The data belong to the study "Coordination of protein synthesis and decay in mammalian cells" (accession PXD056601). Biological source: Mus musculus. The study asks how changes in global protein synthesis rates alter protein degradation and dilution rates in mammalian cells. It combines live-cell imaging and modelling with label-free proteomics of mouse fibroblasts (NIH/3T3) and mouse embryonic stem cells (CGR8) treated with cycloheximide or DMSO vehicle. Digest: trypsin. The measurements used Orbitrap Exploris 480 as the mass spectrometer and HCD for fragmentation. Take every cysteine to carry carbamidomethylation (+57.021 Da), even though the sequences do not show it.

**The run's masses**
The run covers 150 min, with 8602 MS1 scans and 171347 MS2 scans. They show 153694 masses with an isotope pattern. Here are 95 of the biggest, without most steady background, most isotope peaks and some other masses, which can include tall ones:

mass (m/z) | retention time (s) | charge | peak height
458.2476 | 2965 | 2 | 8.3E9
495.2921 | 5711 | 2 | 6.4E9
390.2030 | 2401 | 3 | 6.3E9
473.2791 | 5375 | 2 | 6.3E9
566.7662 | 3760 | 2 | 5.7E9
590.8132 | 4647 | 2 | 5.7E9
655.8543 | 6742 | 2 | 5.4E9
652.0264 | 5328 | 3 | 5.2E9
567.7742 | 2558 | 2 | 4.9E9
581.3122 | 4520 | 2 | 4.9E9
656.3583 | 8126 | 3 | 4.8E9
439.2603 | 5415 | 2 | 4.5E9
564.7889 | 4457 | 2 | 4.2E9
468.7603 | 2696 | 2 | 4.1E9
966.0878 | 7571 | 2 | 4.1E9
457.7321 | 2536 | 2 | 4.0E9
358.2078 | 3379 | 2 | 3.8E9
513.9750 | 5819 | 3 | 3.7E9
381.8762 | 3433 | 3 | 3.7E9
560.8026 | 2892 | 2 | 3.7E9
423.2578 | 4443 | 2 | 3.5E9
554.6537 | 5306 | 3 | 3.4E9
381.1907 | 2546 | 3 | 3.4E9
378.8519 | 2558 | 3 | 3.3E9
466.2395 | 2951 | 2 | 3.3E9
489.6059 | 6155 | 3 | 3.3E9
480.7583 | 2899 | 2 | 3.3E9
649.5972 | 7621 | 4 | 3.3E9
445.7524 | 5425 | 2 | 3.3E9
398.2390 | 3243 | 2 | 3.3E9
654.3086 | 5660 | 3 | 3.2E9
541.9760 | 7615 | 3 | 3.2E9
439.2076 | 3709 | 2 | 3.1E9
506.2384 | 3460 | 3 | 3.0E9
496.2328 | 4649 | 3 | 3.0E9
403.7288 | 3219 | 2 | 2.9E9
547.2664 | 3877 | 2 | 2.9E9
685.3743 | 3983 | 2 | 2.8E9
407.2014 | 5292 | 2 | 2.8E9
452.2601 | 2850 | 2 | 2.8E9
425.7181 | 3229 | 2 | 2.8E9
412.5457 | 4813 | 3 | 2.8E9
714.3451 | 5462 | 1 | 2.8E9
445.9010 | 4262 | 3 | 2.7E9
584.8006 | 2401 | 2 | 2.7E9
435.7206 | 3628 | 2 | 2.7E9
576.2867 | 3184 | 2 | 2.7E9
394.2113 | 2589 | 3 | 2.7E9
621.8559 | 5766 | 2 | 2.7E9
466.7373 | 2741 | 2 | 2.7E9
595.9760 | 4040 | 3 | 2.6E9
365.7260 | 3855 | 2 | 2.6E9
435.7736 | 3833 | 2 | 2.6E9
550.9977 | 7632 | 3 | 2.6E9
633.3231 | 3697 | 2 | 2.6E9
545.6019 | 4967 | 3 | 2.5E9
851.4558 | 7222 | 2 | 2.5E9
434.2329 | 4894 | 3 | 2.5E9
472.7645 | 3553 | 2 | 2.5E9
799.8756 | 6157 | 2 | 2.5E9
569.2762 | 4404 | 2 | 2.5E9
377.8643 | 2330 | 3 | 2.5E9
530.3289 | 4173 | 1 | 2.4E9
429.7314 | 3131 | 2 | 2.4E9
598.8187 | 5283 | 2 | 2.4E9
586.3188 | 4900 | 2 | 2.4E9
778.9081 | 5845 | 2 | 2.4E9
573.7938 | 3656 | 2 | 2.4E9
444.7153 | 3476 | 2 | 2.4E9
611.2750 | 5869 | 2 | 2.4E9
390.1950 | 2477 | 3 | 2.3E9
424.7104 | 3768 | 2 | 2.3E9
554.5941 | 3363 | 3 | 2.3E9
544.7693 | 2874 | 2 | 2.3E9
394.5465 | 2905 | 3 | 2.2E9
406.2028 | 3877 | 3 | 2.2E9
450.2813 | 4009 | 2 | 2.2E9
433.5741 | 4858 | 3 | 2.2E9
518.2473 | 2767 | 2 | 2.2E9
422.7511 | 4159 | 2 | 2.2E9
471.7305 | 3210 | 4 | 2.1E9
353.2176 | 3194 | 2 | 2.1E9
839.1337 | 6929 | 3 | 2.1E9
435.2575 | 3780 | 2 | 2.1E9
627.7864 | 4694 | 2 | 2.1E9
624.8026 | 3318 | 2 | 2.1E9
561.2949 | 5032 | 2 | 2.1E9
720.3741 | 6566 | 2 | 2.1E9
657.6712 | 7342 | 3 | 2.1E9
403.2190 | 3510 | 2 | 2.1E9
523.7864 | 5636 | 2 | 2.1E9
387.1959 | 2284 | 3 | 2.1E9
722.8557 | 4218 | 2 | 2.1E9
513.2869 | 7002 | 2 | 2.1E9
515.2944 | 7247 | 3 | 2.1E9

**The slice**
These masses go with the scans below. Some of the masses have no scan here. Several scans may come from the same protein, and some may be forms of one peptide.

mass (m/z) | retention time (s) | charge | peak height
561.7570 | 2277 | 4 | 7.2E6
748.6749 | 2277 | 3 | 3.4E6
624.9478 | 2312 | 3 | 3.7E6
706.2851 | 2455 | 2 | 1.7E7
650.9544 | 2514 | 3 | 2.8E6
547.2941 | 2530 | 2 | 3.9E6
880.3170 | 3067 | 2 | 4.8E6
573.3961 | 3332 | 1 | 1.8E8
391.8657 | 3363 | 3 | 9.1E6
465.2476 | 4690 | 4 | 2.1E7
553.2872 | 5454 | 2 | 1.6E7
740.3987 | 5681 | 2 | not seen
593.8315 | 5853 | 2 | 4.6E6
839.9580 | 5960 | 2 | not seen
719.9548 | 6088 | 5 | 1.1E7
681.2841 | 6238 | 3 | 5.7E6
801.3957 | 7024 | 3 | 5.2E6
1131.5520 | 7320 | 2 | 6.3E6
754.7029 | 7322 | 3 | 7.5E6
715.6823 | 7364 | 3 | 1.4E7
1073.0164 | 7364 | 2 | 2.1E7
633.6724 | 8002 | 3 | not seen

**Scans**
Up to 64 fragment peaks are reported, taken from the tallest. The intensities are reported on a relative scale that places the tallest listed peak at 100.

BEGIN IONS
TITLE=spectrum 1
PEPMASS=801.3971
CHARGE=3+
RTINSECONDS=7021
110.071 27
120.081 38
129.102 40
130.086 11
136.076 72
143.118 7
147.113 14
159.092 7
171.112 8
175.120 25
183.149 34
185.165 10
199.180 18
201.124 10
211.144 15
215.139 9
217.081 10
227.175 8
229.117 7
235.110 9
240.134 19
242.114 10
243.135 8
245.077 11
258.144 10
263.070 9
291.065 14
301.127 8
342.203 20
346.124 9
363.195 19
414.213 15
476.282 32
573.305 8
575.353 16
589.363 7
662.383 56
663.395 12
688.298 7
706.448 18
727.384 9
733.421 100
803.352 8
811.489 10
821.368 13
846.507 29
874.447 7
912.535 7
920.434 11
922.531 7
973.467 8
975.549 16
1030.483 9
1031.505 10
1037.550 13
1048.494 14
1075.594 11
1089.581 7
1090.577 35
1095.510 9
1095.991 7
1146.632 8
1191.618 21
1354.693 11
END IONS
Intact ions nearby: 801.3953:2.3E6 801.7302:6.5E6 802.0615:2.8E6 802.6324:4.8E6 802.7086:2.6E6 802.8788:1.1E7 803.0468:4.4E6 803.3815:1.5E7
Ranked matches:
* EKYAVDDVQYTDEIASVLTSR: almost certain
Protein: Xaa-Pro dipeptidase (Pepd, Q11136)
What each peak is: {"136.076": "immonium Y", "143.118": "AV-CO internal", "171.112": "AV internal", "175.120": "y1", "215.139": "LT internal", "217.081": "TD internal", "235.110": "YA internal", "240.134": "b2-H2O", "243.135": "EI internal", "245.077": "DE internal", "258.144": "b2", "346.124": "TDE internal", "363.195": "y3", "476.282": "y4", "573.305": "b5-H2O", "575.353": "y5", "662.383": "y6", "733.421": "y7", "803.352": "b7-H2O", "821.368": "b7", "846.507": "y8", "920.434": "b8", "975.549": "y9", "1030.483": "b9-H2O", "1048.494": "b9", "1090.577": "y10", "1191.618": "y11", "1354.693": "y12"}

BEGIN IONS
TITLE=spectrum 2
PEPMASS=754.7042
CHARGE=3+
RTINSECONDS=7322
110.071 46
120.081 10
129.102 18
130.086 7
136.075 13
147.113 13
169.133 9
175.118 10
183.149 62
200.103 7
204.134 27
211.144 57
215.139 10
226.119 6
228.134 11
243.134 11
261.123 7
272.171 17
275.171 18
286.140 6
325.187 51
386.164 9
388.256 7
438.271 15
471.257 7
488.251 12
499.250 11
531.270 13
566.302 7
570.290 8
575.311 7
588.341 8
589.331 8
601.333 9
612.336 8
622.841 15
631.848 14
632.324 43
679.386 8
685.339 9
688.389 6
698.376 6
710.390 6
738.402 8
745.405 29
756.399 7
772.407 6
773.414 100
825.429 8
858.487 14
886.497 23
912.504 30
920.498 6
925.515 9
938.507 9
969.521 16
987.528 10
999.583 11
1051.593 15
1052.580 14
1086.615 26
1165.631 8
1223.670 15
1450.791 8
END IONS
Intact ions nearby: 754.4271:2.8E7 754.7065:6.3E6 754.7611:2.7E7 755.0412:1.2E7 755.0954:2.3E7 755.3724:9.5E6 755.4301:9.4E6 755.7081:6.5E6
Ranked matches:
* IEEDVVVTDSGMELLTCVPR: highly likely
Protein: Xaa-Pro dipeptidase (Pepd, Q11136)
What each peak is: {"175.118": "y1", "215.139": "a2", "243.134": "b2", "272.171": "y2", "531.270": "y4", "632.324": "y5", "685.339": "b6", "745.405": "y6", "858.487": "y7", "969.521": "y8-H2O", "987.528": "y8"}
Further peaks fit a co-eluting peptide: IPLNPYLNLHSLLPSSNLAGK [z=3] - y1 147.113, y2 204.134, b2 211.144, y3 275.171, y4 388.256, b4 438.271, y6 589.331, y8 773.414, y9 886.497, b8 925.515, y10 999.583, y11 1086.615, y12 1223.670, y14 1450.791

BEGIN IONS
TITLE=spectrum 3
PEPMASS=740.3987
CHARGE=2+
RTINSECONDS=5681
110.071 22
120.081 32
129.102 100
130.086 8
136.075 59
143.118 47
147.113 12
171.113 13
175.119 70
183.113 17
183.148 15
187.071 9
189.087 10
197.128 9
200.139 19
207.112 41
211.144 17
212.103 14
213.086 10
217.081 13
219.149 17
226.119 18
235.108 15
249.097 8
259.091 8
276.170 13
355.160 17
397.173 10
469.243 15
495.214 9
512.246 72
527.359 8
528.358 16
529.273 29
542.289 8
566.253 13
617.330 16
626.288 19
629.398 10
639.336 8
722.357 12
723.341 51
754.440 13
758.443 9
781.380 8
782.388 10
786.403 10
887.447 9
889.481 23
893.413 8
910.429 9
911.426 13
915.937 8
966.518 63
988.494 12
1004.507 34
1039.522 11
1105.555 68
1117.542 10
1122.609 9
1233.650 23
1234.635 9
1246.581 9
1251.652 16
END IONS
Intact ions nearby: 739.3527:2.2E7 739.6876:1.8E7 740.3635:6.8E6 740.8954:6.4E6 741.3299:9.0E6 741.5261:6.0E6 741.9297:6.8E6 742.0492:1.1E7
Ranked matches:
* VFKTDMELEVLR: almost certain
Protein: Xaa-Pro dipeptidase (Pepd, Q11136)
What each peak is: {"120.081": "immonium F", "175.119": "y1", "219.149": "a2", "617.330": "y10++", "629.398": "y5", "722.357": "b6", "758.443": "y6", "889.481": "y7", "1004.507": "y8", "1105.555": "y9", "1233.650": "y10"}

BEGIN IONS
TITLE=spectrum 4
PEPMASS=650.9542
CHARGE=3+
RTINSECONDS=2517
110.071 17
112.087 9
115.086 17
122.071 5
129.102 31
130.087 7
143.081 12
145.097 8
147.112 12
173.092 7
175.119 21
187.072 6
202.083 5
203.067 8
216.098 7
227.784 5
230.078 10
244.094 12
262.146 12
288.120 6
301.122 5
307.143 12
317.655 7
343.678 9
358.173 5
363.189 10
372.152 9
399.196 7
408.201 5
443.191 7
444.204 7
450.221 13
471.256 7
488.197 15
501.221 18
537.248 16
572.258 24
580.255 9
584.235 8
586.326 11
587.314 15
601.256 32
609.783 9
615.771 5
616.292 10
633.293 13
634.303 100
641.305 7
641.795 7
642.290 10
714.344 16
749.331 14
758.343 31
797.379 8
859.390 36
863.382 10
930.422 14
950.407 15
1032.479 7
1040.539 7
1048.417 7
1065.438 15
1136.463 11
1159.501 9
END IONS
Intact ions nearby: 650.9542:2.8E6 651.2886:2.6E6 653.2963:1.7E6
Ranked matches:
* NEKNDITADSNDPSSTDK: almost certain
Protein: MKIAA3013 protein (Scaf11, Q6ZPE9)
What each peak is: {"129.102": "y1-H2O", "130.087": "y1-NH3", "147.112": "y1", "173.092": "y3-H2O++", "187.072": "AD internal", "202.083": "SN internal", "203.067": "DS internal", "216.098": "a2", "230.078": "ND internal", "244.094": "b2", "288.120": "TAD internal", "317.655": "y6++", "358.173": "KND internal", "363.189": "y3", "399.196": "b7-H2O++", "408.201": "b7++", "450.221": "y4", "471.256": "KNDI internal", "488.197": "PSSTD internal", "501.221": "b9++", "537.248": "y5", "584.235": "b5-NH3", "601.256": "b5", "616.292": "y6-H2O", "634.303": "y6", "714.344": "b6", "749.331": "y7", "797.379": "b7-H2O", "863.382": "y8", "950.407": "y9", "1048.417": "y10-NH3", "1065.438": "y10", "1136.463": "y11"}

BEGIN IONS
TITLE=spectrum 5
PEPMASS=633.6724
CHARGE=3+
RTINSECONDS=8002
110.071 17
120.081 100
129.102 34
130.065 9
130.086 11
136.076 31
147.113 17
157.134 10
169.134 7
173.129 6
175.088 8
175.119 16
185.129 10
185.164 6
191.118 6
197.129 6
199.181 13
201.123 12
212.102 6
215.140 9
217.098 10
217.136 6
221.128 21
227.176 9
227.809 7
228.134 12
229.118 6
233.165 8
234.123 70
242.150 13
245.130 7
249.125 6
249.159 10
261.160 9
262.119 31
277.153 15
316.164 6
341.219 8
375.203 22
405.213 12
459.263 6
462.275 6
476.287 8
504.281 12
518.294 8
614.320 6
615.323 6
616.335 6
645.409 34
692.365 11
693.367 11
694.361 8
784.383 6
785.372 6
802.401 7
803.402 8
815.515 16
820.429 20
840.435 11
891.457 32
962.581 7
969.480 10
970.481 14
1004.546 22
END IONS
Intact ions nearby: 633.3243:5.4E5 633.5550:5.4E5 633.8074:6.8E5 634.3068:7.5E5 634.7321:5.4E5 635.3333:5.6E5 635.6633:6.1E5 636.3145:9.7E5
Ranked matches:
* FTDLIQLVEFYQLNR: highly likely
Protein: Growth factor receptor-bound protein 14 (Grb14, Q9JLM9)
What each peak is: {"120.081": "immonium F", "136.076": "immonium Y", "175.119": "y1", "221.128": "a2", "249.125": "b2", "341.219": "QLV internal", "405.213": "YQL internal", "693.367": "y5", "840.435": "y6", "969.480": "y7"}

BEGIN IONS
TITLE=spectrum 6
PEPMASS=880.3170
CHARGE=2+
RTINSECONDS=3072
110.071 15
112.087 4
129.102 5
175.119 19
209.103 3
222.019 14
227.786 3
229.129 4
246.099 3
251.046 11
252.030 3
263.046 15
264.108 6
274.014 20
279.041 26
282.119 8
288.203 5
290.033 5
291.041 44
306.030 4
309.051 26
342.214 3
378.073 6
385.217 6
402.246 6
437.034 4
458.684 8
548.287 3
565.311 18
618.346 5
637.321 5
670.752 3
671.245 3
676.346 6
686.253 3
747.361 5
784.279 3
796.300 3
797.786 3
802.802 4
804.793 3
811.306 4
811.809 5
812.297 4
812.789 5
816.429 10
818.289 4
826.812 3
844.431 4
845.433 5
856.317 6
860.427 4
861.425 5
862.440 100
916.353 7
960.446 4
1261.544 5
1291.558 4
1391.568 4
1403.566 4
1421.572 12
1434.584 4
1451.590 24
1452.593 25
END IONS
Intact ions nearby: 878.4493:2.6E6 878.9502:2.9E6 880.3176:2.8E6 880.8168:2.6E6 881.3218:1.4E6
Ranked matches: no peptide assigned

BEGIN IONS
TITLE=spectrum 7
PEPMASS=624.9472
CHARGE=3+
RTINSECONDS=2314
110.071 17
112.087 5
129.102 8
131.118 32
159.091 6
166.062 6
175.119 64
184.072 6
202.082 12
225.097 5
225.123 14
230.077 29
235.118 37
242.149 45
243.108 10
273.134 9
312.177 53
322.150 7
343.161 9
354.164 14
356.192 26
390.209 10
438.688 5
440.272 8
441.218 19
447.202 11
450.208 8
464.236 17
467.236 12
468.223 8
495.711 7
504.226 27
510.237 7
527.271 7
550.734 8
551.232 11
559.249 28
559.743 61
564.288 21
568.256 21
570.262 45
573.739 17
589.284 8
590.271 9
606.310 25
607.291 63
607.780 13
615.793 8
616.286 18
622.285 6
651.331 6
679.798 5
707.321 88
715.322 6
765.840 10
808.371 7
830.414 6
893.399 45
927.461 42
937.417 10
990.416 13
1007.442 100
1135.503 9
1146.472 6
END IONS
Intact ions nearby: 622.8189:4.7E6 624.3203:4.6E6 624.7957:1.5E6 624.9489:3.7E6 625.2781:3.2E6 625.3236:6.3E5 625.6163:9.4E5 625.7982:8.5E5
Ranked matches:
* NDITADSNDPSSTDKHR: almost certain
Protein: MKIAA3013 protein (Scaf11, Q6ZPE9)
What each peak is: {"110.071": "immonium H", "112.087": "immonium R-NH3", "175.119": "y1", "202.082": "a2", "230.077": "b2", "312.177": "y2", "343.161": "b3", "440.272": "y3", "464.236": "y8++", "622.285": "y11++", "679.798": "y12++", "715.322": "y13++", "765.840": "y14++", "830.414": "y7", "927.461": "y8"}
Further peaks fit a co-eluting peptide: IQNWHEEHR [z=2] - b2 242.149, b3 356.192, y3 441.218, y4 570.262, y5 707.321, b6 808.371, y6 893.399, b7 937.417, y7 1007.442, y8 1135.503

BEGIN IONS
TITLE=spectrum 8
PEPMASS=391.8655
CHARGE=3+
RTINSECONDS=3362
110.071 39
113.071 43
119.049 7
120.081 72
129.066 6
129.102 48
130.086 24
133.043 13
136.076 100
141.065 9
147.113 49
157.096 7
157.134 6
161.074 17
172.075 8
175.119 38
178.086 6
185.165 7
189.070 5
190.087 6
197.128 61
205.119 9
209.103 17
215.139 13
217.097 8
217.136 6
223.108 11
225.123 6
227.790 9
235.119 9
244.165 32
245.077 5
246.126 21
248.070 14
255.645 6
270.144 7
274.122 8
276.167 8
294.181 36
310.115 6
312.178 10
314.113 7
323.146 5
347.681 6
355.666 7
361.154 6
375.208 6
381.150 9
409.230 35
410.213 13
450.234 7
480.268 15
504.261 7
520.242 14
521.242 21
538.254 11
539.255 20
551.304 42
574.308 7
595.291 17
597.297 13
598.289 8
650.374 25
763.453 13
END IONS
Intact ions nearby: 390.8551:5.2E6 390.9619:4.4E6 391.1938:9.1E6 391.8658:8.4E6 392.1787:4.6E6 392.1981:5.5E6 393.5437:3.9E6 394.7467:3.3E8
Ranked matches:
* YSCLVAAPHR: almost certain
Protein: DNA-directed RNA polymerase I subunit RPA43 (Polr1f, Q78WZ7)
What each peak is: {"110.071": "immonium H", "133.043": "immonium C(cam)", "136.076": "immonium Y", "175.119": "y1", "205.119": "y3++", "223.108": "a2", "312.178": "y2", "361.154": "SCL internal", "409.230": "y3", "480.268": "y4", "551.304": "y5", "650.374": "y6", "763.453": "y7"}

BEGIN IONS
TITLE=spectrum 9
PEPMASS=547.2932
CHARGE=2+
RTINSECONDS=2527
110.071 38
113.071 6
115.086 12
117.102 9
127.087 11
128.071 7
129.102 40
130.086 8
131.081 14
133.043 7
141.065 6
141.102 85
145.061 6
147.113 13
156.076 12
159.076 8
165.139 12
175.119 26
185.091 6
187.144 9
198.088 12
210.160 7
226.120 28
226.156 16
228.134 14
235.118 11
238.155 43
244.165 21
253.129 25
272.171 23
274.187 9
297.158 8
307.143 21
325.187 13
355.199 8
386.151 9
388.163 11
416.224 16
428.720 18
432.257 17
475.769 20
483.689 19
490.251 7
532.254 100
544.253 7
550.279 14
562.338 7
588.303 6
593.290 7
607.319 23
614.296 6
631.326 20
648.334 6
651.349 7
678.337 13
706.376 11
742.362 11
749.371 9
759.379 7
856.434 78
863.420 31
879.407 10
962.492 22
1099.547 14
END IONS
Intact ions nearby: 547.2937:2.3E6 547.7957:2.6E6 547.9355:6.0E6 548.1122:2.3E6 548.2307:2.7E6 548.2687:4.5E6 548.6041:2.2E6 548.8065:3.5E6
Ranked matches:
* KPRIYECK: highly likely
Protein: Zinc finger and BTB domain-containing protein 44 (Zbtb44, A0A1L1SSL7)
What each peak is: {"129.102": "y1-H2O", "130.086": "y1-NH3", "133.043": "immonium C(cam)", "147.113": "y1", "226.156": "b2", "307.143": "y2"}

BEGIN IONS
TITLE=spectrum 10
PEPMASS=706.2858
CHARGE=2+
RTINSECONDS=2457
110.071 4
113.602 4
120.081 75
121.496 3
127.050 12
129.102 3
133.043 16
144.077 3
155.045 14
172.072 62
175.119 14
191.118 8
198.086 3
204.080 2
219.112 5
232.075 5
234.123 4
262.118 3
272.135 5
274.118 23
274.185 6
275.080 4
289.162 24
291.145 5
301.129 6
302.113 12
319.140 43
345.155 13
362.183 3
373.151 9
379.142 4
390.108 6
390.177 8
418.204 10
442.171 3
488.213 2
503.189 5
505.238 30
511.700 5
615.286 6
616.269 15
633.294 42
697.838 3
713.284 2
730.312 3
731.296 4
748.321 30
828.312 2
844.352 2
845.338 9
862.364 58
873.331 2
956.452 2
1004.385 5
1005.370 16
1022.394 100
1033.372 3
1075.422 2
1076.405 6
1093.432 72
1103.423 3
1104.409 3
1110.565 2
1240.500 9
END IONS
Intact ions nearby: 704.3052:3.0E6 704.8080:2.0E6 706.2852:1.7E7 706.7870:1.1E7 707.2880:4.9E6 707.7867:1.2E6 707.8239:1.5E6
Ranked matches:
* GNFACNDQSENR: almost certain
Protein: MKIAA3013 protein (Scaf11, Q6ZPE9)
What each peak is: {"120.081": "immonium F", "133.043": "immonium C(cam)", "144.077": "a2", "155.045": "b2-NH3", "172.072": "b2", "175.119": "y1", "191.118": "FA-CO internal", "204.080": "AC-CO internal", "219.112": "FA internal", "232.075": "AC internal", "234.123": "NF-CO internal", "262.118": "NF internal", "272.135": "y2-NH3", "275.080": "CN internal", "289.162": "y2", "291.145": "a3", "301.129": "b3-H2O", "302.113": "b3-NH3", "319.140": "b3", "362.183": "a4", "373.151": "b4-NH3", "379.142": "FAC internal", "390.108": "CND internal", "390.177": "b4", "418.204": "y3", "488.213": "y4-NH3", "503.189": "y8-NH3++", "505.238": "y4", "511.700": "y8++", "615.286": "y5-H2O", "616.269": "y5-NH3", "633.294": "y5", "730.312": "y6-H2O", "731.296": "y6-NH3", "748.321": "y6", "844.352": "y7-H2O", "845.338": "y7-NH3", "862.364": "y7", "1004.385": "y8-H2O", "1005.370": "y8-NH3", "1022.394": "y8", "1075.422": "y9-H2O", "1076.405": "y9-NH3", "1093.432": "y9", "1240.500": "y10"}

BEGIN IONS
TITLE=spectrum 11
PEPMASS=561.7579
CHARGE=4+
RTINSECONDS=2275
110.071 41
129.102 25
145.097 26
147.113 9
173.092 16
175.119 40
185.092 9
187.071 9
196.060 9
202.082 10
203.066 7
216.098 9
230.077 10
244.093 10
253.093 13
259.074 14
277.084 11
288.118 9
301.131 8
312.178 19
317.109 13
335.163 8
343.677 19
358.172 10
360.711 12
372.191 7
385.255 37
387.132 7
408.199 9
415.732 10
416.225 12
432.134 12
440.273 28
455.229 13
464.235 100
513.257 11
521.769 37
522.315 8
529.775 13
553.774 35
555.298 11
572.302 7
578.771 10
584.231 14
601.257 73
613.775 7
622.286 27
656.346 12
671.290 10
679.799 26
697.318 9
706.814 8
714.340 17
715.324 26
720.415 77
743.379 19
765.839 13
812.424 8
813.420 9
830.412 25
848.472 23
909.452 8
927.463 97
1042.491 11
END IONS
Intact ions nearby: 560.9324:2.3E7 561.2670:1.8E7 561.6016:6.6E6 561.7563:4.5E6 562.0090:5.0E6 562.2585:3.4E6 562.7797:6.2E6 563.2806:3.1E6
Compared with scan 4, this peptide measures about 293.16 Da heavier. Shared peaks include scan 4's b2, b5, b6 and b7++. Shifted by that mass: scan 4's y1 to 440.273 (y3 here), y3 to 656.346 (y5 here), y4 to 743.379 (y6 here), y5 to 830.412 (y7 here), y6 to 927.463 (y8 here).
Ranked matches:
* NEKNDITADSNDPSSTDKHR: almost certain
Protein: MKIAA3013 protein (Scaf11, Q6ZPE9)
What each peak is: {"110.071": "immonium H", "145.097": "TA-CO internal", "173.092": "TA internal", "175.119": "y1", "185.092": "PS internal", "187.071": "AD internal", "202.082": "SN internal", "203.066": "DS internal", "216.098": "a2", "230.077": "ND internal", "244.093": "b2", "288.118": "TAD internal", "301.131": "b5++", "312.178": "y2", "317.109": "DSN internal", "358.172": "KND internal", "372.191": "b3", "408.199": "b7++", "432.134": "DSND internal", "440.273": "y3", "455.229": "y8-H2O++", "464.235": "y8++", "555.298": "y4", "578.771": "y10++", "584.231": "b5-NH3", "601.257": "b5", "613.775": "y11-NH3++", "622.286": "y11++", "656.346": "y5", "671.290": "y12-NH3++", "679.799": "y12++", "697.318": "b6-NH3", "714.340": "b6", "715.324": "y13++", "743.379": "y6", "765.839": "y14++", "830.412": "y7", "909.452": "y8-H2O", "927.463": "y8", "1042.491": "y9"}

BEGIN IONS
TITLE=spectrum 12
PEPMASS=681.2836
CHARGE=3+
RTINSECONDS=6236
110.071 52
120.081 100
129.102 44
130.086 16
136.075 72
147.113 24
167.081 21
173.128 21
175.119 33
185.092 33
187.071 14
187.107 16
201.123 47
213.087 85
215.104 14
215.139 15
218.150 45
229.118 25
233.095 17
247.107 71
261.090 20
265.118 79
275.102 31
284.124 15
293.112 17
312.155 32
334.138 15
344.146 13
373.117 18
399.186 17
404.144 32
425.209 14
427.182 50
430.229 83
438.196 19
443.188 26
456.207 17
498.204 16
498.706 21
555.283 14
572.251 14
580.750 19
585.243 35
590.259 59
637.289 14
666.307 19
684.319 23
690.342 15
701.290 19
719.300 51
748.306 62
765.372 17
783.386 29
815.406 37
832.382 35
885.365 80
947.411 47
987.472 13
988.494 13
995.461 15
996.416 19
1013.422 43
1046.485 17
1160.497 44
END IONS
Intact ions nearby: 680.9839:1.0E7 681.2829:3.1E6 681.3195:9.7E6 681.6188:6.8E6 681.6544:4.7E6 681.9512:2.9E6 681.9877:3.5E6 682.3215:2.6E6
Ranked matches:
* EYEMESLFQHYCYSR: almost certain
Protein: Xaa-Pro dipeptidase (Pepd, Q11136)
What each peak is: {"110.071": "immonium H", "120.081": "immonium F", "136.075": "immonium Y", "173.128": "SL-CO internal", "175.119": "y1", "201.123": "SL internal", "233.095": "EM-CO internal", "261.090": "EM internal", "265.118": "a2", "275.102": "b2-H2O", "293.112": "b2", "404.144": "b3-H2O", "425.209": "y3", "443.188": "y6++", "498.706": "y7-NH3++", "580.750": "y8++", "585.243": "y4", "637.289": "y9++", "748.306": "y5", "885.365": "y6", "1013.422": "y7", "1160.497": "y8"}
Further peaks fit a co-eluting peptide: GPSVDVEVPDVDLECPDAK [z=3] - y1 147.113, y2 218.150, y4 430.229, b5 456.207, y5 590.259, b7 684.319, y6 719.300, b8 783.386, y7 832.382, y8 947.411, b10 995.461, y9 1046.485

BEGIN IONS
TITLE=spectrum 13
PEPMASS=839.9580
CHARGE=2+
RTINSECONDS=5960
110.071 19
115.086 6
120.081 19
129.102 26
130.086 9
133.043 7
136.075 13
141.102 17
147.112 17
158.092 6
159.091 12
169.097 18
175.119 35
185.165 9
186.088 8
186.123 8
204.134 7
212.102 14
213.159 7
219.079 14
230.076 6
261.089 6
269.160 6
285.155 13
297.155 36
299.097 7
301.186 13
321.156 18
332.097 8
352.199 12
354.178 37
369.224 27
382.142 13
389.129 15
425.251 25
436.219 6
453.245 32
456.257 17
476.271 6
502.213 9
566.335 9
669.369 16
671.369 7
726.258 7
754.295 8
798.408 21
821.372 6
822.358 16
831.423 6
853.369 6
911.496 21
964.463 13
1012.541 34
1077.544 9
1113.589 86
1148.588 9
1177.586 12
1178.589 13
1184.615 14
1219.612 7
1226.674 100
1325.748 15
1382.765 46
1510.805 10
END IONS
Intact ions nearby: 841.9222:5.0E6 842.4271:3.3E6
Ranked matches:
* PAQGVITTLENVSPPR: almost certain
Protein: Fibronectin (Fn1, P11276)
What each peak is: {"141.102": "a2", "158.092": "y1-NH3", "169.097": "b2", "175.119": "y1", "185.165": "VI-CO internal", "186.088": "QG internal", "213.159": "VI internal", "269.160": "a3", "285.155": "QGV internal", "297.155": "b3", "352.199": "y3-NH3", "354.178": "b4", "369.224": "y3", "425.251": "a5", "436.219": "b5-NH3", "453.245": "b5", "456.257": "y4", "566.335": "b6", "669.369": "y6", "798.408": "y7", "911.496": "y8", "1012.541": "y9", "1113.589": "y10", "1226.674": "y11", "1325.748": "y12", "1382.765": "y13", "1510.805": "y14"}

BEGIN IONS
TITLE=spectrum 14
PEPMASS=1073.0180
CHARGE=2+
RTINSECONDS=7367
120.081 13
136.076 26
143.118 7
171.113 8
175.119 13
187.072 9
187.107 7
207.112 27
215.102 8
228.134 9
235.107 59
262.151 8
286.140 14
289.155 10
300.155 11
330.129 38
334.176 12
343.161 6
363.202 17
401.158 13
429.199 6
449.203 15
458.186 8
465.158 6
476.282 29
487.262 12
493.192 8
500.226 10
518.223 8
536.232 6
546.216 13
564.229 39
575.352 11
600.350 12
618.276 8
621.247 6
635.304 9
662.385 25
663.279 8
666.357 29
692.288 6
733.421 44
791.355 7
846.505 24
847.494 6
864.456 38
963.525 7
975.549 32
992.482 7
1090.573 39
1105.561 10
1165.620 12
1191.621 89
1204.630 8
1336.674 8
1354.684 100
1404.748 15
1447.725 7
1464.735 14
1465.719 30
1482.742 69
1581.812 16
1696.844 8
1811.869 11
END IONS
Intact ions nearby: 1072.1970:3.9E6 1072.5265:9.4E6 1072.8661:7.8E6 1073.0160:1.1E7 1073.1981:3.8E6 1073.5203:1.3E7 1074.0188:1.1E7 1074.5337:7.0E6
Relative to scan 1, this peptide measures about 257.15 Da lighter. Shared peaks include scan 1's y5, y6, y7, y8, y9, y10, y11 and y12. Moved by the same mass: that scan's b7 to 564.229 (b5 here), b9 to 791.355 (b7 here).
Ranked matches:
* YAVDDVQYTDEIASVLTSR: almost certain
Protein: Xaa-Pro dipeptidase (Pepd, Q11136)
What each peak is: {"136.076": "immonium Y", "143.118": "AV-CO internal", "171.113": "AV internal", "175.119": "y1", "187.107": "SV internal", "207.112": "a2", "215.102": "VD internal", "228.134": "VQ internal", "235.107": "b2", "262.151": "y2", "286.140": "AVD internal", "330.129": "VDD internal", "334.176": "b3", "343.161": "DVQ internal", "363.202": "y3", "429.199": "VDDV internal", "449.203": "b4", "458.186": "DDVQ internal", "476.282": "y4", "536.232": "a5", "546.216": "b5-H2O", "564.229": "b5", "575.352": "y5", "662.385": "y6", "733.421": "y7", "791.355": "b7", "846.505": "y8", "975.549": "y9", "1090.573": "y10", "1191.621": "y11", "1336.674": "y12-H2O", "1354.684": "y12", "1464.735": "y13-H2O", "1465.719": "y13-NH3", "1482.742": "y13", "1581.812": "y14", "1696.844": "y15", "1811.869": "y16"}

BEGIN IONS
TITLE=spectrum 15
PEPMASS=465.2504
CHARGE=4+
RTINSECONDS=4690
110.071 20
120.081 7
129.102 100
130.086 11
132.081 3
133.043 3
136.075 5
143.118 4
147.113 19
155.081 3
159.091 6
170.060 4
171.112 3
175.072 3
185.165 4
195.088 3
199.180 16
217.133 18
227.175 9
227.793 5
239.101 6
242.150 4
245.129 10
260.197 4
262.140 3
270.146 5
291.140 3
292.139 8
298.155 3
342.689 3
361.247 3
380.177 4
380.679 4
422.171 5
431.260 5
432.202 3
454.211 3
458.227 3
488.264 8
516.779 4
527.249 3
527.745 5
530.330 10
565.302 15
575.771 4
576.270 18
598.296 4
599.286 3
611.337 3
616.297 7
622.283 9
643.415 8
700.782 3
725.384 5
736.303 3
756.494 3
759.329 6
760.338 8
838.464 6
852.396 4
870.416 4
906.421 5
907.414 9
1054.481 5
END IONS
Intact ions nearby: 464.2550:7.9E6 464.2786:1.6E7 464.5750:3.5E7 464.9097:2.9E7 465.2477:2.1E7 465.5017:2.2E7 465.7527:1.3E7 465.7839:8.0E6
Ranked matches:
* WKEATIPGHLNSYTIK: almost certain
Protein: Fibronectin (Fn1, P11276)
What each peak is: {"110.071": "immonium H", "129.102": "y1-H2O", "130.086": "y1-NH3", "136.075": "immonium Y", "147.113": "y1", "159.091": "immonium W", "260.197": "y2", "292.139": "PGH internal", "298.155": "b2-NH3", "361.247": "y3", "488.264": "y8++", "516.779": "y9++", "565.302": "y10++", "598.296": "b5-H2O", "599.286": "b5-NH3", "611.337": "y5", "616.297": "b5", "725.384": "y6", "838.464": "y7"}

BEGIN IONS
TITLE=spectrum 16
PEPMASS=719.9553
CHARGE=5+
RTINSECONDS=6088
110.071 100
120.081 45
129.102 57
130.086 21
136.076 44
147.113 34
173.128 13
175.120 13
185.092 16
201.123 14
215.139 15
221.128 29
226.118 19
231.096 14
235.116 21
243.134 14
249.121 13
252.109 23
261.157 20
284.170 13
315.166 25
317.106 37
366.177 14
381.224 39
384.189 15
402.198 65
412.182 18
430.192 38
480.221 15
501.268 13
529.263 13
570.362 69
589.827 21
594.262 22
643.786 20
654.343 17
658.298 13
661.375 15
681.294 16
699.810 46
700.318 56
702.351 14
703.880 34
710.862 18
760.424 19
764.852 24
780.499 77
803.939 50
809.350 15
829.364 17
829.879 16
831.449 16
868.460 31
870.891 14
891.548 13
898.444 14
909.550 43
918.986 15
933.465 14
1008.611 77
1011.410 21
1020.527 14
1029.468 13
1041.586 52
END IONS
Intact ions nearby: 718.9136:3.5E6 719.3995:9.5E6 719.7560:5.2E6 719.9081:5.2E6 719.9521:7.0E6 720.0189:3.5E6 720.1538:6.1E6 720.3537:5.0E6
Ranked matches:
* HNLDNSQSDKFLEETTESLVEHPIHAELPHK at M+1: almost certain
Protein: MKIAA3013 protein (Scaf11, Q6ZPE9)
What each peak is: {"110.071": "immonium H", "120.081": "immonium F", "129.102": "y1-H2O", "130.086": "y1-NH3", "147.113": "y1", "173.128": "SL-CO internal", "201.123": "SL internal", "215.139": "LE-CO internal", "231.096": "ET internal", "243.134": "LE internal", "252.109": "b2", "284.170": "y2", "366.177": "VEH internal", "381.224": "y3", "430.192": "LDNS internal", "480.221": "b4", "589.827": "y10++", "594.262": "b5", "643.786": "b11++", "654.343": "y11++", "681.294": "b6", "703.880": "y12++", "760.424": "y13++", "764.852": "b13++", "803.939": "y14++", "809.350": "b7", "829.364": "b14++", "831.449": "y7", "868.460": "y15++", "870.891": "b15-H2O++", "918.986": "y16++", "1011.410": "b9", "1029.468": "b18-H2O++", "1041.586": "y9"}

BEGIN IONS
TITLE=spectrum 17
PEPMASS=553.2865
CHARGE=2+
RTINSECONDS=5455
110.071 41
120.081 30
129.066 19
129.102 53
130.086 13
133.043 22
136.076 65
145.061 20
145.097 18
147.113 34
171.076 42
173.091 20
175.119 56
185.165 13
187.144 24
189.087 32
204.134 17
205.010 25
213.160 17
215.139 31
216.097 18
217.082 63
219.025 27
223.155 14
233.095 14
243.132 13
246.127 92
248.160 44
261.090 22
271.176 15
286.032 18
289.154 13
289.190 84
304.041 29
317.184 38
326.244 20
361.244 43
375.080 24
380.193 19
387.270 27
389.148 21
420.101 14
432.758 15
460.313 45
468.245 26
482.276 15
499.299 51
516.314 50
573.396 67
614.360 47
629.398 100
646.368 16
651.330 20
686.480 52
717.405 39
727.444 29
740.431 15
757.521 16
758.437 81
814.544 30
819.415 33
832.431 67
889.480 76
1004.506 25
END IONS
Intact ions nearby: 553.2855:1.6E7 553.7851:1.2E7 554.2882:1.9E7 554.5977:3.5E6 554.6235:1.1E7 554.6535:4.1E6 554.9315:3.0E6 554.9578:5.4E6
Relative to scan 3, this peptide measures about 374.22 Da lighter. Shared peaks include that scan's y1, y5, y6, y7 and y8.
Ranked matches:
* TDMELEVLR: highly likely
Protein: Xaa-Pro dipeptidase (Pepd, Q11136)
What each peak is: {"175.119": "y1", "189.087": "a2", "217.082": "b2", "271.176": "y2-NH3", "387.270": "y3", "516.314": "y4", "629.398": "y5", "740.431": "y6-H2O", "758.437": "y6", "889.480": "y7", "1004.506": "y8"}

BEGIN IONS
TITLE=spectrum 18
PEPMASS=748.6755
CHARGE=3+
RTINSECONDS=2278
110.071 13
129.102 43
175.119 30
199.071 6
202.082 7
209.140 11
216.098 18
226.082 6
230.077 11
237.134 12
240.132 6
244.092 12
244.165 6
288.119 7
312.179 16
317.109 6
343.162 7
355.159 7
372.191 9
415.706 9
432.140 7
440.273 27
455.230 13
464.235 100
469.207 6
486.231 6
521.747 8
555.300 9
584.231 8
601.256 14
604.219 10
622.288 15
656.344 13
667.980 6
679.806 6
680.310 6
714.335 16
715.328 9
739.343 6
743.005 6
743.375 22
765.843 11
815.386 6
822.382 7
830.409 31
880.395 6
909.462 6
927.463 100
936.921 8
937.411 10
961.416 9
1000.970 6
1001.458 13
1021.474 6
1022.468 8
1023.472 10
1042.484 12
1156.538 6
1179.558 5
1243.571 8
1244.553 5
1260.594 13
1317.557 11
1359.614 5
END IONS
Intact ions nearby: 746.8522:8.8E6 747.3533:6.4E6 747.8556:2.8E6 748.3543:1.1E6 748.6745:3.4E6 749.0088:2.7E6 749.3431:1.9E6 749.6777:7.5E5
The same neutral mass as scan 11, in a different charge state and at about the same time. Shared peaks include that scan's y7, y8, y8++, y9, y11++, y12++, y13++ and y14++.
Ranked matches:
* NEKNDITADSNDPSSTDKHR: almost certain
Protein: MKIAA3013 protein (Scaf11, Q6ZPE9)
What each peak is: {"110.071": "immonium H", "175.119": "y1", "202.082": "SN internal", "216.098": "a2", "226.082": "b2-H2O", "230.077": "ND internal", "244.092": "b2", "288.119": "TAD internal", "312.179": "y2", "317.109": "DSN internal", "343.162": "NDI internal", "355.159": "b3-NH3", "372.191": "b3", "415.706": "y7++", "440.273": "y3", "455.230": "y8-H2O++", "464.235": "y8++", "469.207": "b4-NH3", "486.231": "b4", "521.747": "y9++", "555.300": "y4", "584.231": "b5-NH3", "601.256": "b5", "622.288": "y11++", "656.344": "y5", "679.806": "y12++", "680.310": "y12++ isotope", "714.335": "b6", "715.328": "y13++", "743.005": "precursor-NH3+++", "743.375": "y6", "765.843": "y14++", "815.386": "b7", "822.382": "y15++", "830.409": "y7", "909.462": "y8-H2O", "927.463": "y8", "936.921": "y17++", "1000.970": "y18++", "1001.458": "b9", "1042.484": "y9", "1156.538": "y10", "1243.571": "y11", "1317.557": "b12"}

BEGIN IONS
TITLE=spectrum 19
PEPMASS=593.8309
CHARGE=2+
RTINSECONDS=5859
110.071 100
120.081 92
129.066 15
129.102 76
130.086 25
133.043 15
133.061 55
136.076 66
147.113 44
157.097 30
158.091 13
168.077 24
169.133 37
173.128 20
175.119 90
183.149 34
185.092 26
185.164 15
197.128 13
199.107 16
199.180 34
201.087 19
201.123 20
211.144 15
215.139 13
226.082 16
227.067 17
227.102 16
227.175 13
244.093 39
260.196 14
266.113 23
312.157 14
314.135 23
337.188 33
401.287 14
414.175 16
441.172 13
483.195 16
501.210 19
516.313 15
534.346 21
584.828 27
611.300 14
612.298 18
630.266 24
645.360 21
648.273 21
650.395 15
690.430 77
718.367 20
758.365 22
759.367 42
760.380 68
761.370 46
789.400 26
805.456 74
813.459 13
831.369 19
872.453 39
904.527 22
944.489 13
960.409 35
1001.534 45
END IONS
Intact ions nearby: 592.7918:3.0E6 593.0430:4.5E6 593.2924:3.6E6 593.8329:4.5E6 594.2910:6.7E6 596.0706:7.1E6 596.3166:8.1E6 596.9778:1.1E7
Ranked matches:
* QGPVDGVFLVR: almost certain
Protein: Growth factor receptor-bound protein 14 (Grb14, Q9JLM9)
What each peak is: {"120.081": "immonium F", "158.091": "a2", "168.077": "b2-H2O", "175.119": "y1", "266.113": "b3-NH3", "312.157": "PVD internal", "534.346": "y4", "584.828": "precursor-H2O++", "690.430": "y6", "805.456": "y7", "904.527": "y8"}

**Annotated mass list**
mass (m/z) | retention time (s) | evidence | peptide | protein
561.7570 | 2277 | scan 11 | NEKNDITADSNDPSSTDKHR | Scaf11
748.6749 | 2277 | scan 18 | NEKNDITADSNDPSSTDKHR | Scaf11
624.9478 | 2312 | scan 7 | NDITADSNDPSSTDKHR | Scaf11
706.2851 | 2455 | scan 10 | GNFACNDQSENR | Scaf11
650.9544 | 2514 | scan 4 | NEKNDITADSNDPSSTDK | Scaf11
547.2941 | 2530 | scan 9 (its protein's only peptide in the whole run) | KPRIYECK | Zbtb44 (rests on one peptide)
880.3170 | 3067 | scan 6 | not assigned | -
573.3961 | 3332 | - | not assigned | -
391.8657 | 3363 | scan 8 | YSCLVAAPHR | Polr1f
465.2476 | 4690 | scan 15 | WKEATIPGHLNSYTIK | Fn1
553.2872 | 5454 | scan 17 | TDMELEVLR | Pepd
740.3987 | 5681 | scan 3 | VFKTDMELEVLR | Pepd
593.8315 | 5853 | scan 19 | QGPVDGVFLVR | Grb14
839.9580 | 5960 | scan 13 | PAQGVITTLENVSPPR | Fn1
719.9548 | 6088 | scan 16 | HNLDNSQSDKFLEETTESLVEHPIHAELPHK at M+1 | Scaf11
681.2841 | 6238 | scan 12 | EYEMESLFQHYCYSR | Pepd
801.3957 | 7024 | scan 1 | EKYAVDDVQYTDEIASVLTSR | Pepd
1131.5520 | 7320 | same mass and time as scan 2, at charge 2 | IEEDVVVTDSGMELLTCVPR | Pepd
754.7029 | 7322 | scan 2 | IEEDVVVTDSGMELLTCVPR | Pepd
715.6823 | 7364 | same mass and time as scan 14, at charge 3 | YAVDDVQYTDEIASVLTSR | Pepd
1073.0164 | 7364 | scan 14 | YAVDDVQYTDEIASVLTSR | Pepd
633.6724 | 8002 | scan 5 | FTDLIQLVEFYQLNR | Grb14

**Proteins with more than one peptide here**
- Scans 1, 2, 3, 12, 14 and 17: 6 peptides of Xaa-Pro dipeptidase (Pepd, Q11136). These scans cover residues 119-139, 185-196, 219-233 and 451-470 of its 493 residues.
- Scans 4, 7, 10, 11, 16 and 18: 5 peptides of MKIAA3013 protein (Scaf11, Q6ZPE9). These scans cover residues 726-756, 1050-1069 and 1135-1146 of its 1461 residues.
- Scans 5 and 19: 2 peptides of Growth factor receptor-bound protein 14 (Grb14, Q9JLM9). These scans cover residues 454-464 and 508-522 of its 538 residues.
- Scans 13 and 15: 2 peptides of Fibronectin (Fn1, P11276). These scans cover residues 654-669 and 1893-1908 of its 2477 residues.